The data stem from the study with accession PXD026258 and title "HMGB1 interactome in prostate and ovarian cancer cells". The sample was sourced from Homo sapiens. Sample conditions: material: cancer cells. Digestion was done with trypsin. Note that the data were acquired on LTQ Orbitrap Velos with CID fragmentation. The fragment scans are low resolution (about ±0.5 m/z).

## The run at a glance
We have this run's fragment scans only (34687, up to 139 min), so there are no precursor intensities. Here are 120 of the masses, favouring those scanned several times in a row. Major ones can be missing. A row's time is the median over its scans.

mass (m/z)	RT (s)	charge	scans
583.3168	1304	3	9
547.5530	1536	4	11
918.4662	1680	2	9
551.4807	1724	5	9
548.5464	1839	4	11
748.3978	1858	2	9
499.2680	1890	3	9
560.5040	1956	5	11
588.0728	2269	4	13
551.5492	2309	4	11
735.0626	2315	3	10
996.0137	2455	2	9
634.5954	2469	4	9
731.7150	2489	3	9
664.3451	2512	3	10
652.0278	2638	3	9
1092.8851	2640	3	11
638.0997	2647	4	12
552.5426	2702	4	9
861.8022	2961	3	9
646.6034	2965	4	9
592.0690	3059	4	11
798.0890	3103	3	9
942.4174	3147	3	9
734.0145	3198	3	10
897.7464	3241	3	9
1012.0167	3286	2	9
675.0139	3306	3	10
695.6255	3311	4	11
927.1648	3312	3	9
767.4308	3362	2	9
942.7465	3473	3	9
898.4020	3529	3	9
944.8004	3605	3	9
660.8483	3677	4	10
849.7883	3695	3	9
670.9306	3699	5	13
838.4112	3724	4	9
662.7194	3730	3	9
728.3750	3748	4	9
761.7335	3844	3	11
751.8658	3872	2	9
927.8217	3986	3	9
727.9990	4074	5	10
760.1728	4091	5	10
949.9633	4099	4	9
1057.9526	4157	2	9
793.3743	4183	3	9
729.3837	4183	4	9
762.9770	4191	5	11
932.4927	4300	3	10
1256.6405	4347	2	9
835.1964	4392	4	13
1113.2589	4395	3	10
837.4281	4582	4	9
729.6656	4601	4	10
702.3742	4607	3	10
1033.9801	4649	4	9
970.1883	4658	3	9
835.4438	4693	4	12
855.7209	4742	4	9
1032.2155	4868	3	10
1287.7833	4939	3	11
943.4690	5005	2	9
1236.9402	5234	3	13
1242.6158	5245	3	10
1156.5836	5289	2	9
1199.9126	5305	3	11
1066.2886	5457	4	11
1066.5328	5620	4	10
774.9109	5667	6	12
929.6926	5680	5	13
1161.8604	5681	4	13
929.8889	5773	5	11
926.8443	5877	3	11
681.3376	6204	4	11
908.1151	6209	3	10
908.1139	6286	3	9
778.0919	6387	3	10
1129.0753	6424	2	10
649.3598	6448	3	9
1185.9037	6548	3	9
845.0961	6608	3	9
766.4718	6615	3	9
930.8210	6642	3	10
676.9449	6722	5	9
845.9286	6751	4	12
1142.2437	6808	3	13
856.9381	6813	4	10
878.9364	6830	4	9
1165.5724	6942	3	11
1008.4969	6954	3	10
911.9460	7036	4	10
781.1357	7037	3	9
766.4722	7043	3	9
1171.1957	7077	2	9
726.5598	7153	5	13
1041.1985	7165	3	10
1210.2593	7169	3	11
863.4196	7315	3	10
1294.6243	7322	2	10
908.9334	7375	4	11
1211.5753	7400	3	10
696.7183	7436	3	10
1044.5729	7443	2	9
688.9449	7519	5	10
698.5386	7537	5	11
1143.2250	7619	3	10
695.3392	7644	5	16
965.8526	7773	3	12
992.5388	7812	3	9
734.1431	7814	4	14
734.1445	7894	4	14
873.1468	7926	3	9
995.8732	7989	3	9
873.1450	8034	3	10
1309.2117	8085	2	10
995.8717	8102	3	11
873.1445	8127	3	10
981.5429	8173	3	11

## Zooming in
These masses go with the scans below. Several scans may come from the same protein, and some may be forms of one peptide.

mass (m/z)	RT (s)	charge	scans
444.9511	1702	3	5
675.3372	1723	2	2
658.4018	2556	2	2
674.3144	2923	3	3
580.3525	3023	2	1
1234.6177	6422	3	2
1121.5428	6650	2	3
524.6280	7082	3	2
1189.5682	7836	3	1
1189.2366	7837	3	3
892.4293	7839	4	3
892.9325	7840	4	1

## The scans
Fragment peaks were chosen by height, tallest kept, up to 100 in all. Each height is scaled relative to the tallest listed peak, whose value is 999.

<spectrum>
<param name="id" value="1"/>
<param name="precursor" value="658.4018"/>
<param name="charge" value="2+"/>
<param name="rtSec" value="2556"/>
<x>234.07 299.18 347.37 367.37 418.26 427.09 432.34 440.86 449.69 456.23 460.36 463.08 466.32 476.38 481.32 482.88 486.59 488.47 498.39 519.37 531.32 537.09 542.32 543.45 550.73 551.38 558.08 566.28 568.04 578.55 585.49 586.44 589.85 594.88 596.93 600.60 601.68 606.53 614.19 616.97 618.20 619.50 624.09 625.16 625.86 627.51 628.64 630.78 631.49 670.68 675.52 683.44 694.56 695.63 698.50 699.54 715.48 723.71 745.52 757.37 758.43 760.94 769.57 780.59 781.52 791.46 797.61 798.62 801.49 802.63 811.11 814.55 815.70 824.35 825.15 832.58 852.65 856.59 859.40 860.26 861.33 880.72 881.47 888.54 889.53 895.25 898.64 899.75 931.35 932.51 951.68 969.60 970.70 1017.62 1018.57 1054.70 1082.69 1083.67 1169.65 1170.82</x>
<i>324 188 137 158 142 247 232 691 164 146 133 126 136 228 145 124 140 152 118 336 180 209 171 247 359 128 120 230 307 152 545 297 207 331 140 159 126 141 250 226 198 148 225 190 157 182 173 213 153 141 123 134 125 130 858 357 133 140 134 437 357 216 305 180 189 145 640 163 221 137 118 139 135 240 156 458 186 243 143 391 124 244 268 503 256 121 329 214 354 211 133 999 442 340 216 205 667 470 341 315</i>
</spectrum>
Identified fragments:
ion	m/z
y2 +SK	234.07
y3 +I	347.37
y4 +A	418.26
y5 +T	519.37
y9	931.35
b5	585.49
b6 +L	698.50
b7 +V	797.61
b8 +T	898.64
b9 +A	969.60
b10 +I	1082.69
b11 +S	1169.65
b3-H2O	367.37
b7-NH3	780.59
b8-NH3	881.47
b9-H2O	951.68
b6+i	699.54
b7+i	798.62
b8+i	899.75
y9+i	932.51
b9+i	970.70
b10+i	1083.67
b11+i	1170.82
Suggested sequence: RVESLLVTAISK
Confidence: 98%

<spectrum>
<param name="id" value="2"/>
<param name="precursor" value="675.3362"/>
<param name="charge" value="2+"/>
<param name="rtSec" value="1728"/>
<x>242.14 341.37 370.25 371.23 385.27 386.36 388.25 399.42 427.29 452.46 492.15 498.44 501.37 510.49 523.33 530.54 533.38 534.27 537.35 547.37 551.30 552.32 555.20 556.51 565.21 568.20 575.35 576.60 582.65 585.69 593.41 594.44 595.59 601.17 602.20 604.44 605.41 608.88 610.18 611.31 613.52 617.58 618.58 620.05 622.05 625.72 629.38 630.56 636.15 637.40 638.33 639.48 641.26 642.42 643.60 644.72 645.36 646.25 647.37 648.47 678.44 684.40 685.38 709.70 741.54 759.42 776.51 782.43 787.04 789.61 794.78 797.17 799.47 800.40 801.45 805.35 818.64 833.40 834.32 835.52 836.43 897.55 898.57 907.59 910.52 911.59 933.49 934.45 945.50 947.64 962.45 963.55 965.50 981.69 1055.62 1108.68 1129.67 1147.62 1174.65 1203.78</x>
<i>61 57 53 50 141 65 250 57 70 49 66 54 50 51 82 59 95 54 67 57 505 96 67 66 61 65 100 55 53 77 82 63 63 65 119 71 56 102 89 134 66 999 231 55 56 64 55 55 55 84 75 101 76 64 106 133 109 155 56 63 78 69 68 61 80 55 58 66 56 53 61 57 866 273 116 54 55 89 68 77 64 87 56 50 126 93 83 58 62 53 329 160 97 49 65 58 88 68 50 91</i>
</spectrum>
Identified fragments:
ion	m/z
y4	388.25
y5 +Y	551.30
y9	965.50
b3 +RLD	385.27
b4 +L	498.44
b6 +GE	684.40
b7 +D	799.47
b8 +Y	962.45
y4-H2O	370.25
y5-H2O	533.38
b5-H2O	537.35
b7-NH3	782.43
b8-NH3	945.50
a2	242.14
y5+i	552.32
b7+i	800.40
b8+i	963.55
Suggested sequence: RLDLGEDYPSGK
Confidence: 90%

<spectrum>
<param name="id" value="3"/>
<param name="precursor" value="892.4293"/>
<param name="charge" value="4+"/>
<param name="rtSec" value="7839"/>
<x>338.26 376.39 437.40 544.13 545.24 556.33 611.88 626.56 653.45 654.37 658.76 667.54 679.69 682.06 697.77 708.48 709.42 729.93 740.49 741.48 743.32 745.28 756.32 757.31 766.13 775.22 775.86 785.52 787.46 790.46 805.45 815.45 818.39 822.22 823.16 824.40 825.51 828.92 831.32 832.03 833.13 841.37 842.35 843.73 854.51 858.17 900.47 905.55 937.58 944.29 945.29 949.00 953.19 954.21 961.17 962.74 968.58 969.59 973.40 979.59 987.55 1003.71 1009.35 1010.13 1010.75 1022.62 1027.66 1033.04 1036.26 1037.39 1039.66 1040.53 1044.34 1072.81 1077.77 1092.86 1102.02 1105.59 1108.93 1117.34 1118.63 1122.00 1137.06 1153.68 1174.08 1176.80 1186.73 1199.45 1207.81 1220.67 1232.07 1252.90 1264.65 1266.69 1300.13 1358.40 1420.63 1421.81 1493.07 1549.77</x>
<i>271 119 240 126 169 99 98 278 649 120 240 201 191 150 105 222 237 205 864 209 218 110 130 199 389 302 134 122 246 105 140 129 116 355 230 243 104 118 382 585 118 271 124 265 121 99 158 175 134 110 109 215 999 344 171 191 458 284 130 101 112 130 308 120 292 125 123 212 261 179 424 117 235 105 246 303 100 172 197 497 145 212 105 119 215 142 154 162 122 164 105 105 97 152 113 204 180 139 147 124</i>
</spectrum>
Identified fragments:
ion	m/z
y2 +YR	338.26
y3 +V	437.40
y5 +CL	653.45
y6 +S	740.49
y8 +DL	968.58
y9 +A	1039.66
y14^2	822.22
y16^2 +FD	953.19
y17^2 +L	1009.35
y19^2 +SQ[+0.9840]	1117.34
y20^2 +I	1174.08
b8	841.37
b10 +TY	1105.59
b11 +D	1220.67
b14 +ISQ[+0.9840]	1549.77
b15^2 +L	832.03
b16^2 +F	905.55
b19^2 +DFI	1092.86
b22^2 +DDL	1264.65
b23^2 +A	1300.13
y9-NH3	1022.62
b8-NH3	824.40
b18-H2O^2	1027.66
b13 or y24^2	1420.63
y5+i	654.37
y6+i	741.48
b8-NH3+i	825.51
b8+i	842.35
y8+i	969.59
y9+i	1040.53
Suggested sequence: MNPNSPSITYDISQ[+0.9840]LFDFIDDLADLSCLVYR
Confidence: 45%
Lower-ranked matches: MNPNSPSITYDISQLFDFIDDLADLSCLVYR selected as M+1 (confidence 15%); MN[+0.9840]PNSPSITYDISQLFDFIDDLADLSCLVYR (confidence 15%); MNPN[+0.9840]SPSITYDISQLFDFIDDLADLSCLVYR (confidence 15%)

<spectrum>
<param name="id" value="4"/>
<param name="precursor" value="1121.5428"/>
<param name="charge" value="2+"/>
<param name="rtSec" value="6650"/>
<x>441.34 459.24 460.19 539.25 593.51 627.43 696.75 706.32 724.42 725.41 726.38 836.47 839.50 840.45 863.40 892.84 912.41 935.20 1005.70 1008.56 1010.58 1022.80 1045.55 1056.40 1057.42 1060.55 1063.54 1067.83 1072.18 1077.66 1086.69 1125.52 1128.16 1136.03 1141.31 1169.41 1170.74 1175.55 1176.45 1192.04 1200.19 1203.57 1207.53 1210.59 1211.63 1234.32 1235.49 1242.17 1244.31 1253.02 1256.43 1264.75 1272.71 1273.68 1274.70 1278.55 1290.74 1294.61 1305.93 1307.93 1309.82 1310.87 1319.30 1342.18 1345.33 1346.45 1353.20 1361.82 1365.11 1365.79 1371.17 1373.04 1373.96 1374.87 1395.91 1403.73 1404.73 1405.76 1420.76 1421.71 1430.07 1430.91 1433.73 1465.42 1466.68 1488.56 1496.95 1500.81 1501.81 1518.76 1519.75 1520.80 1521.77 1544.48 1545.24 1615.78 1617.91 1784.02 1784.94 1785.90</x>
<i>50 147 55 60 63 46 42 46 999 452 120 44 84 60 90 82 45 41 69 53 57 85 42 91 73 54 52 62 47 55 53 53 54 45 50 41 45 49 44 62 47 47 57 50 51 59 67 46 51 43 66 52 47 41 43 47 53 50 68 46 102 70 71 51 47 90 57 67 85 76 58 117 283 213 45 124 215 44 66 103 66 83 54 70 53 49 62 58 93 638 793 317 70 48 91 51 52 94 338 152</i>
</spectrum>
Identified fragments:
ion	m/z
y4	459.24
y7 +PPA	724.42
y8 +D	839.50
b8	863.40
b9 +F	1010.58
b10 +D	1125.52
b11 +F	1272.71
b12 +M	1403.73
b13 +D	1518.76
b16 +PPA	1784.02
y4-H2O	441.34
y7-H2O	706.32
b13-H2O	1500.81
y4+i	460.19
y7+i	725.41
b11+i	1273.68
Suggested sequence: LGIDDLVHFDFMDPPAPETL
Confidence: 99%

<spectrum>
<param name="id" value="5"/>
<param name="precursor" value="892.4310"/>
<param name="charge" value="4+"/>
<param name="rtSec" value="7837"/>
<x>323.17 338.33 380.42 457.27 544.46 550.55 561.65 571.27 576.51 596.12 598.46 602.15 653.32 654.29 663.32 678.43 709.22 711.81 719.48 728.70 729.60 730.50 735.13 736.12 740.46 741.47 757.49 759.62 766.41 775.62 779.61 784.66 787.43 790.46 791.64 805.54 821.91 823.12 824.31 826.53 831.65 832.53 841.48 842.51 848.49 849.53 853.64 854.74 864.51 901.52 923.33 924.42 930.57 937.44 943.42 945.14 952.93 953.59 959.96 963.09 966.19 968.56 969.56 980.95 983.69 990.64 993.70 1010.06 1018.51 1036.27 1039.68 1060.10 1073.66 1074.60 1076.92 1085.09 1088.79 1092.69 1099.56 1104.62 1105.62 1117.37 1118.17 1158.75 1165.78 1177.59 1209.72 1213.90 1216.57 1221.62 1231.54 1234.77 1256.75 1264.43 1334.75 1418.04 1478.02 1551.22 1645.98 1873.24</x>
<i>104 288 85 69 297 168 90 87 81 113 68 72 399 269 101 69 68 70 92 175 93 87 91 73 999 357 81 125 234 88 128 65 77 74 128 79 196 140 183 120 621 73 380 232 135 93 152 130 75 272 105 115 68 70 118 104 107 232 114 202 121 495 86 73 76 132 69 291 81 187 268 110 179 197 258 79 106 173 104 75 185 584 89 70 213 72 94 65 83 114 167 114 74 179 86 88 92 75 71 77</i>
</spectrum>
Identified fragments:
ion	m/z
y2 +YR	338.33
y4 +LV	550.55
y5 +C	653.32
y6 +S	740.46
y7 +L	853.64
y8 +D	968.56
y9 +A	1039.68
y16^2	952.93
y18^2 +QL	1073.66
y19^2 +S	1117.37
y21^2 +DI	1231.54
b4	457.27
b8	841.48
b10 +TY	1105.62
b15^2	831.65
b18^2 +FDF	1036.27
b19^2 +I	1092.69
b22^2 +DDL	1264.43
y6+i	741.47
b8+i	842.51
y8+i	969.56
Suggested sequence: MNPNSPSITYDISQLFDFIDDLADLSCLVYR selected as M+1
Confidence: 55%
Lower-ranked matches: MNPN[+0.9840]SPSITYDISQLFDFIDDLADLSCLVYR (confidence 15%); MN[+0.9840]PNSPSITYDISQLFDFIDDLADLSCLVYR (confidence 15%)

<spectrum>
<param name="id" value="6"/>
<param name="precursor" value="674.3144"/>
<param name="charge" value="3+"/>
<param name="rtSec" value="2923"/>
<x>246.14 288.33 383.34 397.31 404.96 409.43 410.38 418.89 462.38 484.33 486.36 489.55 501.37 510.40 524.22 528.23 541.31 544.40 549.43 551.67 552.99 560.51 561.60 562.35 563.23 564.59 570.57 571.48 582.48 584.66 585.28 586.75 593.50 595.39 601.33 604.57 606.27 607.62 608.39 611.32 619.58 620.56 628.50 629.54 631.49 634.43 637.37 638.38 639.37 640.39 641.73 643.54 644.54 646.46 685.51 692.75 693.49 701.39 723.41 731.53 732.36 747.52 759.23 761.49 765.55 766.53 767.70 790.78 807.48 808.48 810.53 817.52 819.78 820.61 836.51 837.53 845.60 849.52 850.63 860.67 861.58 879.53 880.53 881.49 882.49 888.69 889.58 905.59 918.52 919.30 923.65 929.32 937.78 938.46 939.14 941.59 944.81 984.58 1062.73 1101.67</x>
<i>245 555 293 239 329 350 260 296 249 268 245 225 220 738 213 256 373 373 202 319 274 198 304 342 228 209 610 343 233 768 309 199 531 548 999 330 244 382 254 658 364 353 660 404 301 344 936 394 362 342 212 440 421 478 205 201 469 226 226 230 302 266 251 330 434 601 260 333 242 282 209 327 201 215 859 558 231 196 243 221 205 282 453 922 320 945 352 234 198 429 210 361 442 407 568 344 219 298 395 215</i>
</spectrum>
Identified fragments:
ion	m/z
y2 +VK	246.14
y3 +Y	409.43
y5 +PM	637.37
y6 +E	766.53
y7 +D	881.49
y8 +C	984.58
y10^2 +SN	593.50
y12^2 +LA	685.51
b7	765.55
b7^2	383.34
b8 +A	836.51
b8^2	418.89
b9 +S	923.65
b9^2	462.38
b12^2 +NCD	628.50
b16^2	888.69
b16-H2O^2	879.53
a8	808.48
y5+i	638.38
y6+i	767.70
b8+i	837.53
y7+i	882.49
Suggested sequence: QAHLCVLASNCDEPMYVK
Confidence: 90%

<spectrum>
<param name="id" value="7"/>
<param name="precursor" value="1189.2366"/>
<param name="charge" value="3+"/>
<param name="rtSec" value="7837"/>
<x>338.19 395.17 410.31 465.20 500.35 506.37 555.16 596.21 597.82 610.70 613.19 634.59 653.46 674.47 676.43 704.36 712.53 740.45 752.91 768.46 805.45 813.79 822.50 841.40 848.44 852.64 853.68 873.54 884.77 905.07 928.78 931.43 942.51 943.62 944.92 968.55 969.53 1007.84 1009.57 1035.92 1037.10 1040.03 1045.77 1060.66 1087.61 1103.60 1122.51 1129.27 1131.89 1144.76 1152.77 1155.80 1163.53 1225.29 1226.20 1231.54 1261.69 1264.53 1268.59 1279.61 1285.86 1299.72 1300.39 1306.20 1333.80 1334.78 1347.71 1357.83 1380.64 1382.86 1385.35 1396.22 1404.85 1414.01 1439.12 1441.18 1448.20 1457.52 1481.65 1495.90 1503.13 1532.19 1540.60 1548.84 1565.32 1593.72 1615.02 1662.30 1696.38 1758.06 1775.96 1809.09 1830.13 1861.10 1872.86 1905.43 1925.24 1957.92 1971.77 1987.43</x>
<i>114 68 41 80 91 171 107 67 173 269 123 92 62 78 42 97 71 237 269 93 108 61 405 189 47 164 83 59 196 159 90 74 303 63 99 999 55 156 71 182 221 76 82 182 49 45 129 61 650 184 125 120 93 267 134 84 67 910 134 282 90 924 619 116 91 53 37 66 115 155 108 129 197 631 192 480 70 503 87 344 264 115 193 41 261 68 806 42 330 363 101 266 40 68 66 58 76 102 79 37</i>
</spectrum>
Identified fragments:
ion	m/z
y2 +YR	338.19
y5 +CLV	653.46
y6 +S	740.45
y8 +DL	968.55
y10 +LA	1152.77
y11^2 +D	634.59
y12 +D	1382.86
y13 +I	1495.90
y15 +DF	1758.06
y17^2 +LF	1009.57
y21^2	1231.54
b8	841.40
b9 +T	942.51
b12 +YDI	1333.80
b14 +SQ	1548.84
b16 +LF	1809.09
b16^2	905.07
b22^2	1264.53
b23^2 +A	1299.72
b25^2 +DL	1414.01
b26^2 +S	1457.52
b28^2 +CL	1565.32
b29^2 +V	1615.02
b30^2 +Y	1696.38
b10-H2O	1087.61
b25-H2O^2	1404.85
b26-H2O^2	1448.20
b9+i	943.62
y8+i	969.53
b12+i	1334.78
Suggested sequence: MNPNSPSITYDISQLFDFIDDLADLSCLVYR
Confidence: 90%

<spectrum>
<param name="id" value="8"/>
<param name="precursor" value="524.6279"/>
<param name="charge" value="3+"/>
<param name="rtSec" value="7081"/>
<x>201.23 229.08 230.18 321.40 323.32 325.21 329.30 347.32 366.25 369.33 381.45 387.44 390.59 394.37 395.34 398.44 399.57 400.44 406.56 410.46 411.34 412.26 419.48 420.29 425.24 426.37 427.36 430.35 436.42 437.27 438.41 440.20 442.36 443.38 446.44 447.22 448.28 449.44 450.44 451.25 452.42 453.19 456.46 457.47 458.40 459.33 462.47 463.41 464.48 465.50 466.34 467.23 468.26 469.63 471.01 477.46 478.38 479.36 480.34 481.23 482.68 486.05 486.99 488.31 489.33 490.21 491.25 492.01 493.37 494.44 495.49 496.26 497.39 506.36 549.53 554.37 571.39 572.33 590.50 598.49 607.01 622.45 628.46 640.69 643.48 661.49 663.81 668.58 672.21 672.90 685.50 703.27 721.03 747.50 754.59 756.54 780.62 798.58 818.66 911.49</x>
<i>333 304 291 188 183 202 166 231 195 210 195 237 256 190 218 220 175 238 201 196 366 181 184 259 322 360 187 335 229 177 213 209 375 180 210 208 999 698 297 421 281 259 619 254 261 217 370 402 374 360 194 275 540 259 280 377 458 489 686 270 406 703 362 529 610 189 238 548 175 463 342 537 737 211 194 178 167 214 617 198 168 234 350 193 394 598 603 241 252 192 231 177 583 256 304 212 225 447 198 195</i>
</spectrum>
Identified fragments:
ion	m/z
y3 +QSL	347.32
y4 +T	448.28
y6 +AA	590.50
y7 +A	661.49
b2 +DL	229.08
b4 +SA	387.44
b5 +A	458.40
b7 +GI	628.46
b8 +G	685.50
b9 +L	798.58
b10 +L	911.49
b10^2	456.46
b11^2 +A	492.01
b16^2	721.03
y3-H2O	329.30
b4-H2O	369.33
a2	201.23
Suggested sequence: DLSAAGIGLLAAATQSL
Confidence: 99%

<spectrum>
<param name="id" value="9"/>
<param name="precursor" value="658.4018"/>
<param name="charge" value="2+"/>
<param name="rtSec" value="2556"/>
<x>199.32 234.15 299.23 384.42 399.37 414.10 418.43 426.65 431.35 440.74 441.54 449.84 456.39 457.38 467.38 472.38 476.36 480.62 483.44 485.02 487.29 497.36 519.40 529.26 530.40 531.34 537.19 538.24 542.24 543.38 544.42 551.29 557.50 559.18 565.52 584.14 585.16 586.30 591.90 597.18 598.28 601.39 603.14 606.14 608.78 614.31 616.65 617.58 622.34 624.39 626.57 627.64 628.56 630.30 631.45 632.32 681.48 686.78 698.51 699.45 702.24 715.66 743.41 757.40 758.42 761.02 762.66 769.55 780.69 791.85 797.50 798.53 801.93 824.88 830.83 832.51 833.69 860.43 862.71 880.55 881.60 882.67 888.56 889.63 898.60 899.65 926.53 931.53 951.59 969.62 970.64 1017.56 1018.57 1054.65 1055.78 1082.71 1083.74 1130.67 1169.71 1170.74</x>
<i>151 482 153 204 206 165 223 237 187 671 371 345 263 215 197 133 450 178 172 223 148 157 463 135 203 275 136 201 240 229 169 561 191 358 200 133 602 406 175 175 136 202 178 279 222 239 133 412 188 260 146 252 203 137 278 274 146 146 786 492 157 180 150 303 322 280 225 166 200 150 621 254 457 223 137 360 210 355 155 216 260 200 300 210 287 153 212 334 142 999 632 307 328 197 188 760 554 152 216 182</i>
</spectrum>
Same precursor as scan 1 and at about the same time. Shared peaks include that scan's b8, b9, b10, b11, y2, y4, y5 and y9.
Identified fragments:
ion	m/z
y2 +SK	234.15
y4 +AI	418.43
y5 +T	519.40
y9	931.53
b4	472.38
b6 +LL	698.51
b7 +V	797.50
b8 +T	898.60
b8^2	449.84
b9 +A	969.62
b10 +I	1082.71
b11 +S	1169.71
y6-NH3	601.39
b8-H2O	880.55
b9-H2O	951.59
b7+i	798.53
b8+i	899.65
b9+i	970.64
b10+i	1083.74
b11+i	1170.74
Suggested sequence: RVESLLVTAISK
Confidence: 99%

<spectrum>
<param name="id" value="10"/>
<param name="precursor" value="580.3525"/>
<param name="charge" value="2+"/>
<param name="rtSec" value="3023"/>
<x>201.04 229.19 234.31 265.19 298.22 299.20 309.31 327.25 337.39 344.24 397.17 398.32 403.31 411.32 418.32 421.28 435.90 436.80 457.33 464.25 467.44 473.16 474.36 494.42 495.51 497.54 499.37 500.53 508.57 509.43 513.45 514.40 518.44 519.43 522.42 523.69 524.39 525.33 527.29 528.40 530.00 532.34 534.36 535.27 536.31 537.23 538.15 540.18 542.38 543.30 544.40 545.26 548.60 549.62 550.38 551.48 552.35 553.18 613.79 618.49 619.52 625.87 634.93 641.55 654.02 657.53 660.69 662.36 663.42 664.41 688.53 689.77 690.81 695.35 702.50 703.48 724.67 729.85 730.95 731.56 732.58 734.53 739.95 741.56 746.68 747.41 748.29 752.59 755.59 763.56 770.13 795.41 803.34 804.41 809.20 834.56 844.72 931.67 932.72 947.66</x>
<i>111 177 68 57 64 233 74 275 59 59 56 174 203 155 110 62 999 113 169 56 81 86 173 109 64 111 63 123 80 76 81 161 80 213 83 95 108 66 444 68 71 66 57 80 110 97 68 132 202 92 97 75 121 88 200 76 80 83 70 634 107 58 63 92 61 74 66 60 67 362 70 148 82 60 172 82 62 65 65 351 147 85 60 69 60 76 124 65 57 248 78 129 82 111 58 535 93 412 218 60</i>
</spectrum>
Compared with scan 1, the neutral mass is about 156.10 Da lighter. Recurring here: that scan's y2, y4, y5 and y9. Moved by the same mass: scan 1's b6 to 542.38 (b5 here), b7 to 641.55 (b6 here).
Identified fragments:
ion	m/z
y2 +SK	234.31
y4 +AI	418.32
y5 +T	519.43
y6 +V	618.49
y7 +L	731.56
y8 +L	844.72
y9 +S	931.67
b2 +VE	229.19
b5 +SLL	542.38
b6 +V	641.55
b3-H2O	298.22
b4-H2O	411.32
b5-H2O	524.39
b5+i	543.30
y6+i	619.52
y7+i	732.58
y9+i	932.72
Suggested sequence: VESLLVTAISK
Confidence: 99%

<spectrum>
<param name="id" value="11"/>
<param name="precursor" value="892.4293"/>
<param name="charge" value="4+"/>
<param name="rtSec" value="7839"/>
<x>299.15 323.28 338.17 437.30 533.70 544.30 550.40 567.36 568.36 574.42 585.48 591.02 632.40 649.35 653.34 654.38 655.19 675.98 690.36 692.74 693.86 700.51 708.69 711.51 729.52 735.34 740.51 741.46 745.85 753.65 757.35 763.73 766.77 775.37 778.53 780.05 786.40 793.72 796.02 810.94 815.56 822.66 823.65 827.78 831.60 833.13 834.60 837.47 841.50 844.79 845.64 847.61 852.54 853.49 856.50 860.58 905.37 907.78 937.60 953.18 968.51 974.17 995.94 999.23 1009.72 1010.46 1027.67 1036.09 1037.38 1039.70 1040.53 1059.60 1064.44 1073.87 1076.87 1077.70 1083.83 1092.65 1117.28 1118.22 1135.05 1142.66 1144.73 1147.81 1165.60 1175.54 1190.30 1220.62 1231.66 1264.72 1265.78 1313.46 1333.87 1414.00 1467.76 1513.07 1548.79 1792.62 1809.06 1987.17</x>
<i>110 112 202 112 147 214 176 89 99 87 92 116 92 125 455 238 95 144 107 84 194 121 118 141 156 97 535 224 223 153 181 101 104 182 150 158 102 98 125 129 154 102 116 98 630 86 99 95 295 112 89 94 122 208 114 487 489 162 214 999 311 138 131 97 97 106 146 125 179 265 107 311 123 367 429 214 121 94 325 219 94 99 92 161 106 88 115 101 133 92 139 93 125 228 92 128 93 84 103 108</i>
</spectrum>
Identified fragments:
ion	m/z
y2 +YR	338.17
y3 +V	437.30
y4 +L	550.40
y5 +C	653.34
y6 +S	740.51
y7 +L	853.49
y8 +D	968.51
y9 +A	1039.70
y16^2	953.18
y17^2 +L	1009.72
y18^2 +Q	1073.87
y19^2 +S	1117.28
b5	544.30
b8 +PSI	841.50
b11 +TYD	1220.62
b14 +ISQ	1548.79
b15^2 +L	831.60
b16 +F	1809.06
b16^2	905.37
b18^2 +DF	1036.09
b19^2 +I	1092.65
b25^2	1414.00
y5+i	654.38
y6+i	741.46
y9+i	1040.53
Suggested sequence: MNPNSPSITYDISQLFDFIDDLADLSCLVYR selected as M+1
Confidence: 85%

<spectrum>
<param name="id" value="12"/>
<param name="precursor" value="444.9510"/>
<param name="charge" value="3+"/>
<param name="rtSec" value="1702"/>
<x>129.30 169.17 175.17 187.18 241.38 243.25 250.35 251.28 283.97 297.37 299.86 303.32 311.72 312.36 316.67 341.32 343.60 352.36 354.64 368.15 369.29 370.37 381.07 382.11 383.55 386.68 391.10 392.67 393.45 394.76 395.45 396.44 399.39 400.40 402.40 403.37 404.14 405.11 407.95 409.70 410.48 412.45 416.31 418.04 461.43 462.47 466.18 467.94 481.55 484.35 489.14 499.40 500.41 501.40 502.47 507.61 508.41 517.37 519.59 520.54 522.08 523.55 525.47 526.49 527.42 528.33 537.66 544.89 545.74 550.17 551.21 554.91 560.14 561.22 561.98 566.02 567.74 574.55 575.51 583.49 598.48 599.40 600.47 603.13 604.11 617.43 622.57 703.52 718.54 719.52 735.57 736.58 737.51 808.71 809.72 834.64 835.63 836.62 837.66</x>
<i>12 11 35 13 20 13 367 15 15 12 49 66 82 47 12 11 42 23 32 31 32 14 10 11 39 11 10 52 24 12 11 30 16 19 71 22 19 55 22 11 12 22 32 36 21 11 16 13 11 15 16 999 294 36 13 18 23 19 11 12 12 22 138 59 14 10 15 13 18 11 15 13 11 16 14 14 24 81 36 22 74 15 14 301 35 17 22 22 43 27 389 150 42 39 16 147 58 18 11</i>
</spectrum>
Identified fragments:
ion	m/z
y1 +R	175.17
y2 +K	303.32
y3 +V	402.40
y4 +P	499.40
y4^2	250.35
y5 +V	598.48
y5^2	299.86
y7 +PL	808.71
y7^2	405.11
y8^2 +L	461.43
y10^2 +PE	574.55
y11^2 +G	603.13
b4	412.45
b5 +L	525.47
b6 +P	622.57
b6^2	311.72
b7 +L	735.57
b8 +V	834.64
b8^2	418.04
b5-NH3	508.41
b7-NH3	718.54
y3+i	403.37
y4+i	500.41
b5+i	526.49
y5+i	599.40
b7+i	736.58
y7+i	809.72
b8+i	835.63
Suggested sequence: KGPELPLVPVKR
Confidence: 99%

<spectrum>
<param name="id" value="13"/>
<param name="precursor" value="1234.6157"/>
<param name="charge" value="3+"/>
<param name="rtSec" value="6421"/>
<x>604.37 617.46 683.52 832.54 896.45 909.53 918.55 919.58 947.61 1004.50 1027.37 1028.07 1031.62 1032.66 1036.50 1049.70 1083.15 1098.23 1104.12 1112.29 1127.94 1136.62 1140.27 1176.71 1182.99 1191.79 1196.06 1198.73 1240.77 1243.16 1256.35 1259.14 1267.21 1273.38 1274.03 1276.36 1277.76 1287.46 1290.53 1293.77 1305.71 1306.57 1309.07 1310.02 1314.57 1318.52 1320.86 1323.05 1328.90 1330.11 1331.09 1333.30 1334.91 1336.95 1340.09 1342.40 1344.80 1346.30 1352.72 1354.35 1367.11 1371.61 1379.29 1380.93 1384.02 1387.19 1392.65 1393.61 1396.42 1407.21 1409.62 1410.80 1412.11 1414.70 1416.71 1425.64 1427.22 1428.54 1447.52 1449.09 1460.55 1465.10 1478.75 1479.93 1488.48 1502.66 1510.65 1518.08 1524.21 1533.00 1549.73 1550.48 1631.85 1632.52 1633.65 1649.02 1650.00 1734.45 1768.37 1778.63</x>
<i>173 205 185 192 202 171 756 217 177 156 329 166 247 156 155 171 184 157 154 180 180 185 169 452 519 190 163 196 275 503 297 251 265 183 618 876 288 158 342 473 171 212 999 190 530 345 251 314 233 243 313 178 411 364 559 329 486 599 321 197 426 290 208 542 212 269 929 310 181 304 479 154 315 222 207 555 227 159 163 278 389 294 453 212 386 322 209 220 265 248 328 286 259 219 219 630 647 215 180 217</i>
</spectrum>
Identified fragments:
ion	m/z
y5	604.37
y9	918.55
y10 +I	1031.62
y19^2	1027.37
y26^2	1414.70
b13	1478.75
b15 +AV	1649.02
b25^2	1392.65
b27^2 +SG	1465.10
b33^2	1778.63
b15-NH3	1631.85
b25-H2O^2	1384.02
b29^2 or b14	1549.73
y9+i	919.58
y10+i	1032.66
b13+i	1479.93
b15+i	1650.00
Suggested sequence: AAIQTFQNTYQVLAVTFNDTSDQ[+0.9840]IISGGIDNDIK
Confidence: 25%
Lower-ranked matches: AAIQTFQNTYQVLAVTFN[+0.9840]DTSDQIISGGIDNDIK (confidence 15%); AAIQTFQN[+0.9840]TYQVLAVTFNDTSDQIISGGIDNDIK (confidence 5%)

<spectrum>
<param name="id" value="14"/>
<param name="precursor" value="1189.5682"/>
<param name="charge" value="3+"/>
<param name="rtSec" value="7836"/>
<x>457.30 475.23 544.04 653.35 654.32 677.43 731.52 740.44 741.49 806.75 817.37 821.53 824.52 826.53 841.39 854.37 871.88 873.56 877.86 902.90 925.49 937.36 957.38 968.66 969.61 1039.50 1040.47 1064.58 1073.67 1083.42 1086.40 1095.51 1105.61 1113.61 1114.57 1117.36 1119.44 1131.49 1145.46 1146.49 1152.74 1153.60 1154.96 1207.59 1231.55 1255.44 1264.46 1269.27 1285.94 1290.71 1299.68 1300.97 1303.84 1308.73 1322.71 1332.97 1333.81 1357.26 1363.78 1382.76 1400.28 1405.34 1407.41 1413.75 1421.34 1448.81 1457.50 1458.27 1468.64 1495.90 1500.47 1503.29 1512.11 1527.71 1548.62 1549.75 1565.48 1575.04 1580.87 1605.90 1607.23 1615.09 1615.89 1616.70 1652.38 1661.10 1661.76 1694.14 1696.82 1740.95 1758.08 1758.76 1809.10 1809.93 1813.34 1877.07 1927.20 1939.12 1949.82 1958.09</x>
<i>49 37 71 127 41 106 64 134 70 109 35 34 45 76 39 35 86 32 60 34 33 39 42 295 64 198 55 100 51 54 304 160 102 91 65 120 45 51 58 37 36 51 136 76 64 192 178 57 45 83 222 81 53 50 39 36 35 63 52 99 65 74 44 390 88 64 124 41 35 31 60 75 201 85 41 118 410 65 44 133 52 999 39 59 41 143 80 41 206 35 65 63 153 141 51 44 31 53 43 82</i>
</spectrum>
Identified fragments:
ion	m/z
y5	653.35
y6 +S	740.44
y8 +DL	968.66
y9 +A	1039.50
y10 +L	1152.74
y12 +DD	1382.76
y13 +I	1495.90
y15 +DF	1758.08
y18^2 +QLF	1073.67
y19^2 +S	1117.36
y26^2	1512.11
y29^2 +PNS	1661.10
b4	457.30
b8	841.39
b10 +TY	1105.61
b15	1661.76
b16 +F	1809.10
b21^2	1207.59
b22^2 +L	1264.46
b23^2 +A	1299.68
b24^2 +D	1357.26
b25^2 +L	1413.75
b26^2 +S	1457.50
b28^2 +CL	1565.48
b29^2 +V	1615.09
y18-H2O^2	1064.58
b8-NH3	824.52
b9-NH3	925.49
b22-H2O^2	1255.44
b23-H2O^2	1290.71
b29-H2O^2	1605.90
y5+i	654.32
y6+i	741.49
y8+i	969.61
y9+i	1040.47
b16+i	1809.93
Suggested sequence: MNPNSPSITYDISQLFDFIDDLADLSCLVYR selected as M+1
Confidence: 75%
Lower-ranked matches: MNPNSPSITYDISQ[+0.9840]LFDFIDDLADLSCLVYR (confidence 5%)

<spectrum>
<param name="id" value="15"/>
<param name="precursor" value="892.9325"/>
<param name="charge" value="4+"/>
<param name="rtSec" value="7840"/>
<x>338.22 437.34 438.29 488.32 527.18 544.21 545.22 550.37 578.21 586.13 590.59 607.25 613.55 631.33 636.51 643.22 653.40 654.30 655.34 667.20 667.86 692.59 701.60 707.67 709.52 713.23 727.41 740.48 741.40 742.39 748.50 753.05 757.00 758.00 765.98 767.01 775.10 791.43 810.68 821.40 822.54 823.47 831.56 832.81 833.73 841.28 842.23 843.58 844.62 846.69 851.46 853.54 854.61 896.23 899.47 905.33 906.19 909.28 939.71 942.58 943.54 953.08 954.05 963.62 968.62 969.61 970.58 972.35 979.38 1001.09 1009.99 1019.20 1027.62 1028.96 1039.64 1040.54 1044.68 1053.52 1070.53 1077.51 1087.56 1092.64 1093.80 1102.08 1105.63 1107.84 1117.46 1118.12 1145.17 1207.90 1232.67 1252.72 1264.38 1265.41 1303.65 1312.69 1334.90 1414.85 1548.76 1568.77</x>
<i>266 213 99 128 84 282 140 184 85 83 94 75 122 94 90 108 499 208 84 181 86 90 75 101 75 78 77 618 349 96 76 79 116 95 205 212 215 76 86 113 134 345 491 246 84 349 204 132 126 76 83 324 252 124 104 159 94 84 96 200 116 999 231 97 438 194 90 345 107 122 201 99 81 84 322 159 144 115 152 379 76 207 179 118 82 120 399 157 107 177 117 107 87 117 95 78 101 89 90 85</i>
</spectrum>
Identified fragments:
ion	m/z
y2 +YR	338.22
y3 +V	437.34
y4 +L	550.37
y5 +C	653.40
y6 +S	740.48
y7 +L	853.54
y8 +D	968.62
y9 +A	1039.64
y13^2	748.50
y16^2 +FDF	953.08
y19^2 +SQL	1117.46
y22^2 +YDI	1312.69
b5	544.21
b9	942.58
b10 +Y	1105.63
b14	1548.76
b15^2 +L	831.56
b19^2	1092.64
b21^2 +DD	1207.90
b22^2 +L	1264.38
b8-H2O	823.47
b10-H2O	1087.56
y5+i	654.30
y6+i	741.40
b9+i	943.54
y8+i	969.61
y9+i	1040.54
Suggested sequence: MNPNSPSITYDISQLFDFIDDLADLSCLVYR selected as M+3
Confidence: 90%

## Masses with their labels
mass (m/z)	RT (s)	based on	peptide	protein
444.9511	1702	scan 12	KGPELPLVPVKR	SNRNP40
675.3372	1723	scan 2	RLDLGEDYPSGK	DHX15
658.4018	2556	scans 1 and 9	RVESLLVTAISK	DHX15
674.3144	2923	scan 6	QAHLCVLASNCDEPMYVK	RPS12
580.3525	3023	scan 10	VESLLVTAISK	DHX15
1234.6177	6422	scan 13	AAIQTFQNTYQVLAVTFNDTSDQ[+0.9840]IISGGIDNDIK (only a guess)	SNRNP40, if the peptide is right
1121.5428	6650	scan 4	LGIDDLVHFDFMDPPAPETL	DHX15
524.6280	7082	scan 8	DLSAAGIGLLAAATQSL	MATR3
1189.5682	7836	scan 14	MNPNSPSITYDISQLFDFIDDLADLSCLVYR selected as M+1 (uncertain)	ERH
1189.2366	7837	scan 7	MNPNSPSITYDISQLFDFIDDLADLSCLVYR	ERH
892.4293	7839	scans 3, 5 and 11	MNPNSPSITYDISQLFDFIDDLADLSCLVYR selected as M+1	ERH
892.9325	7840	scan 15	MNPNSPSITYDISQLFDFIDDLADLSCLVYR selected as M+3	ERH

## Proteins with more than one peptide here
- Scans 1, 2, 4, 9 and 10: 4 peptides of ATP-dependent RNA helicase DHX15 (DHX15, O43143). These scans cover residues 6-17, 452-463 and 517-536 of its 795 residues.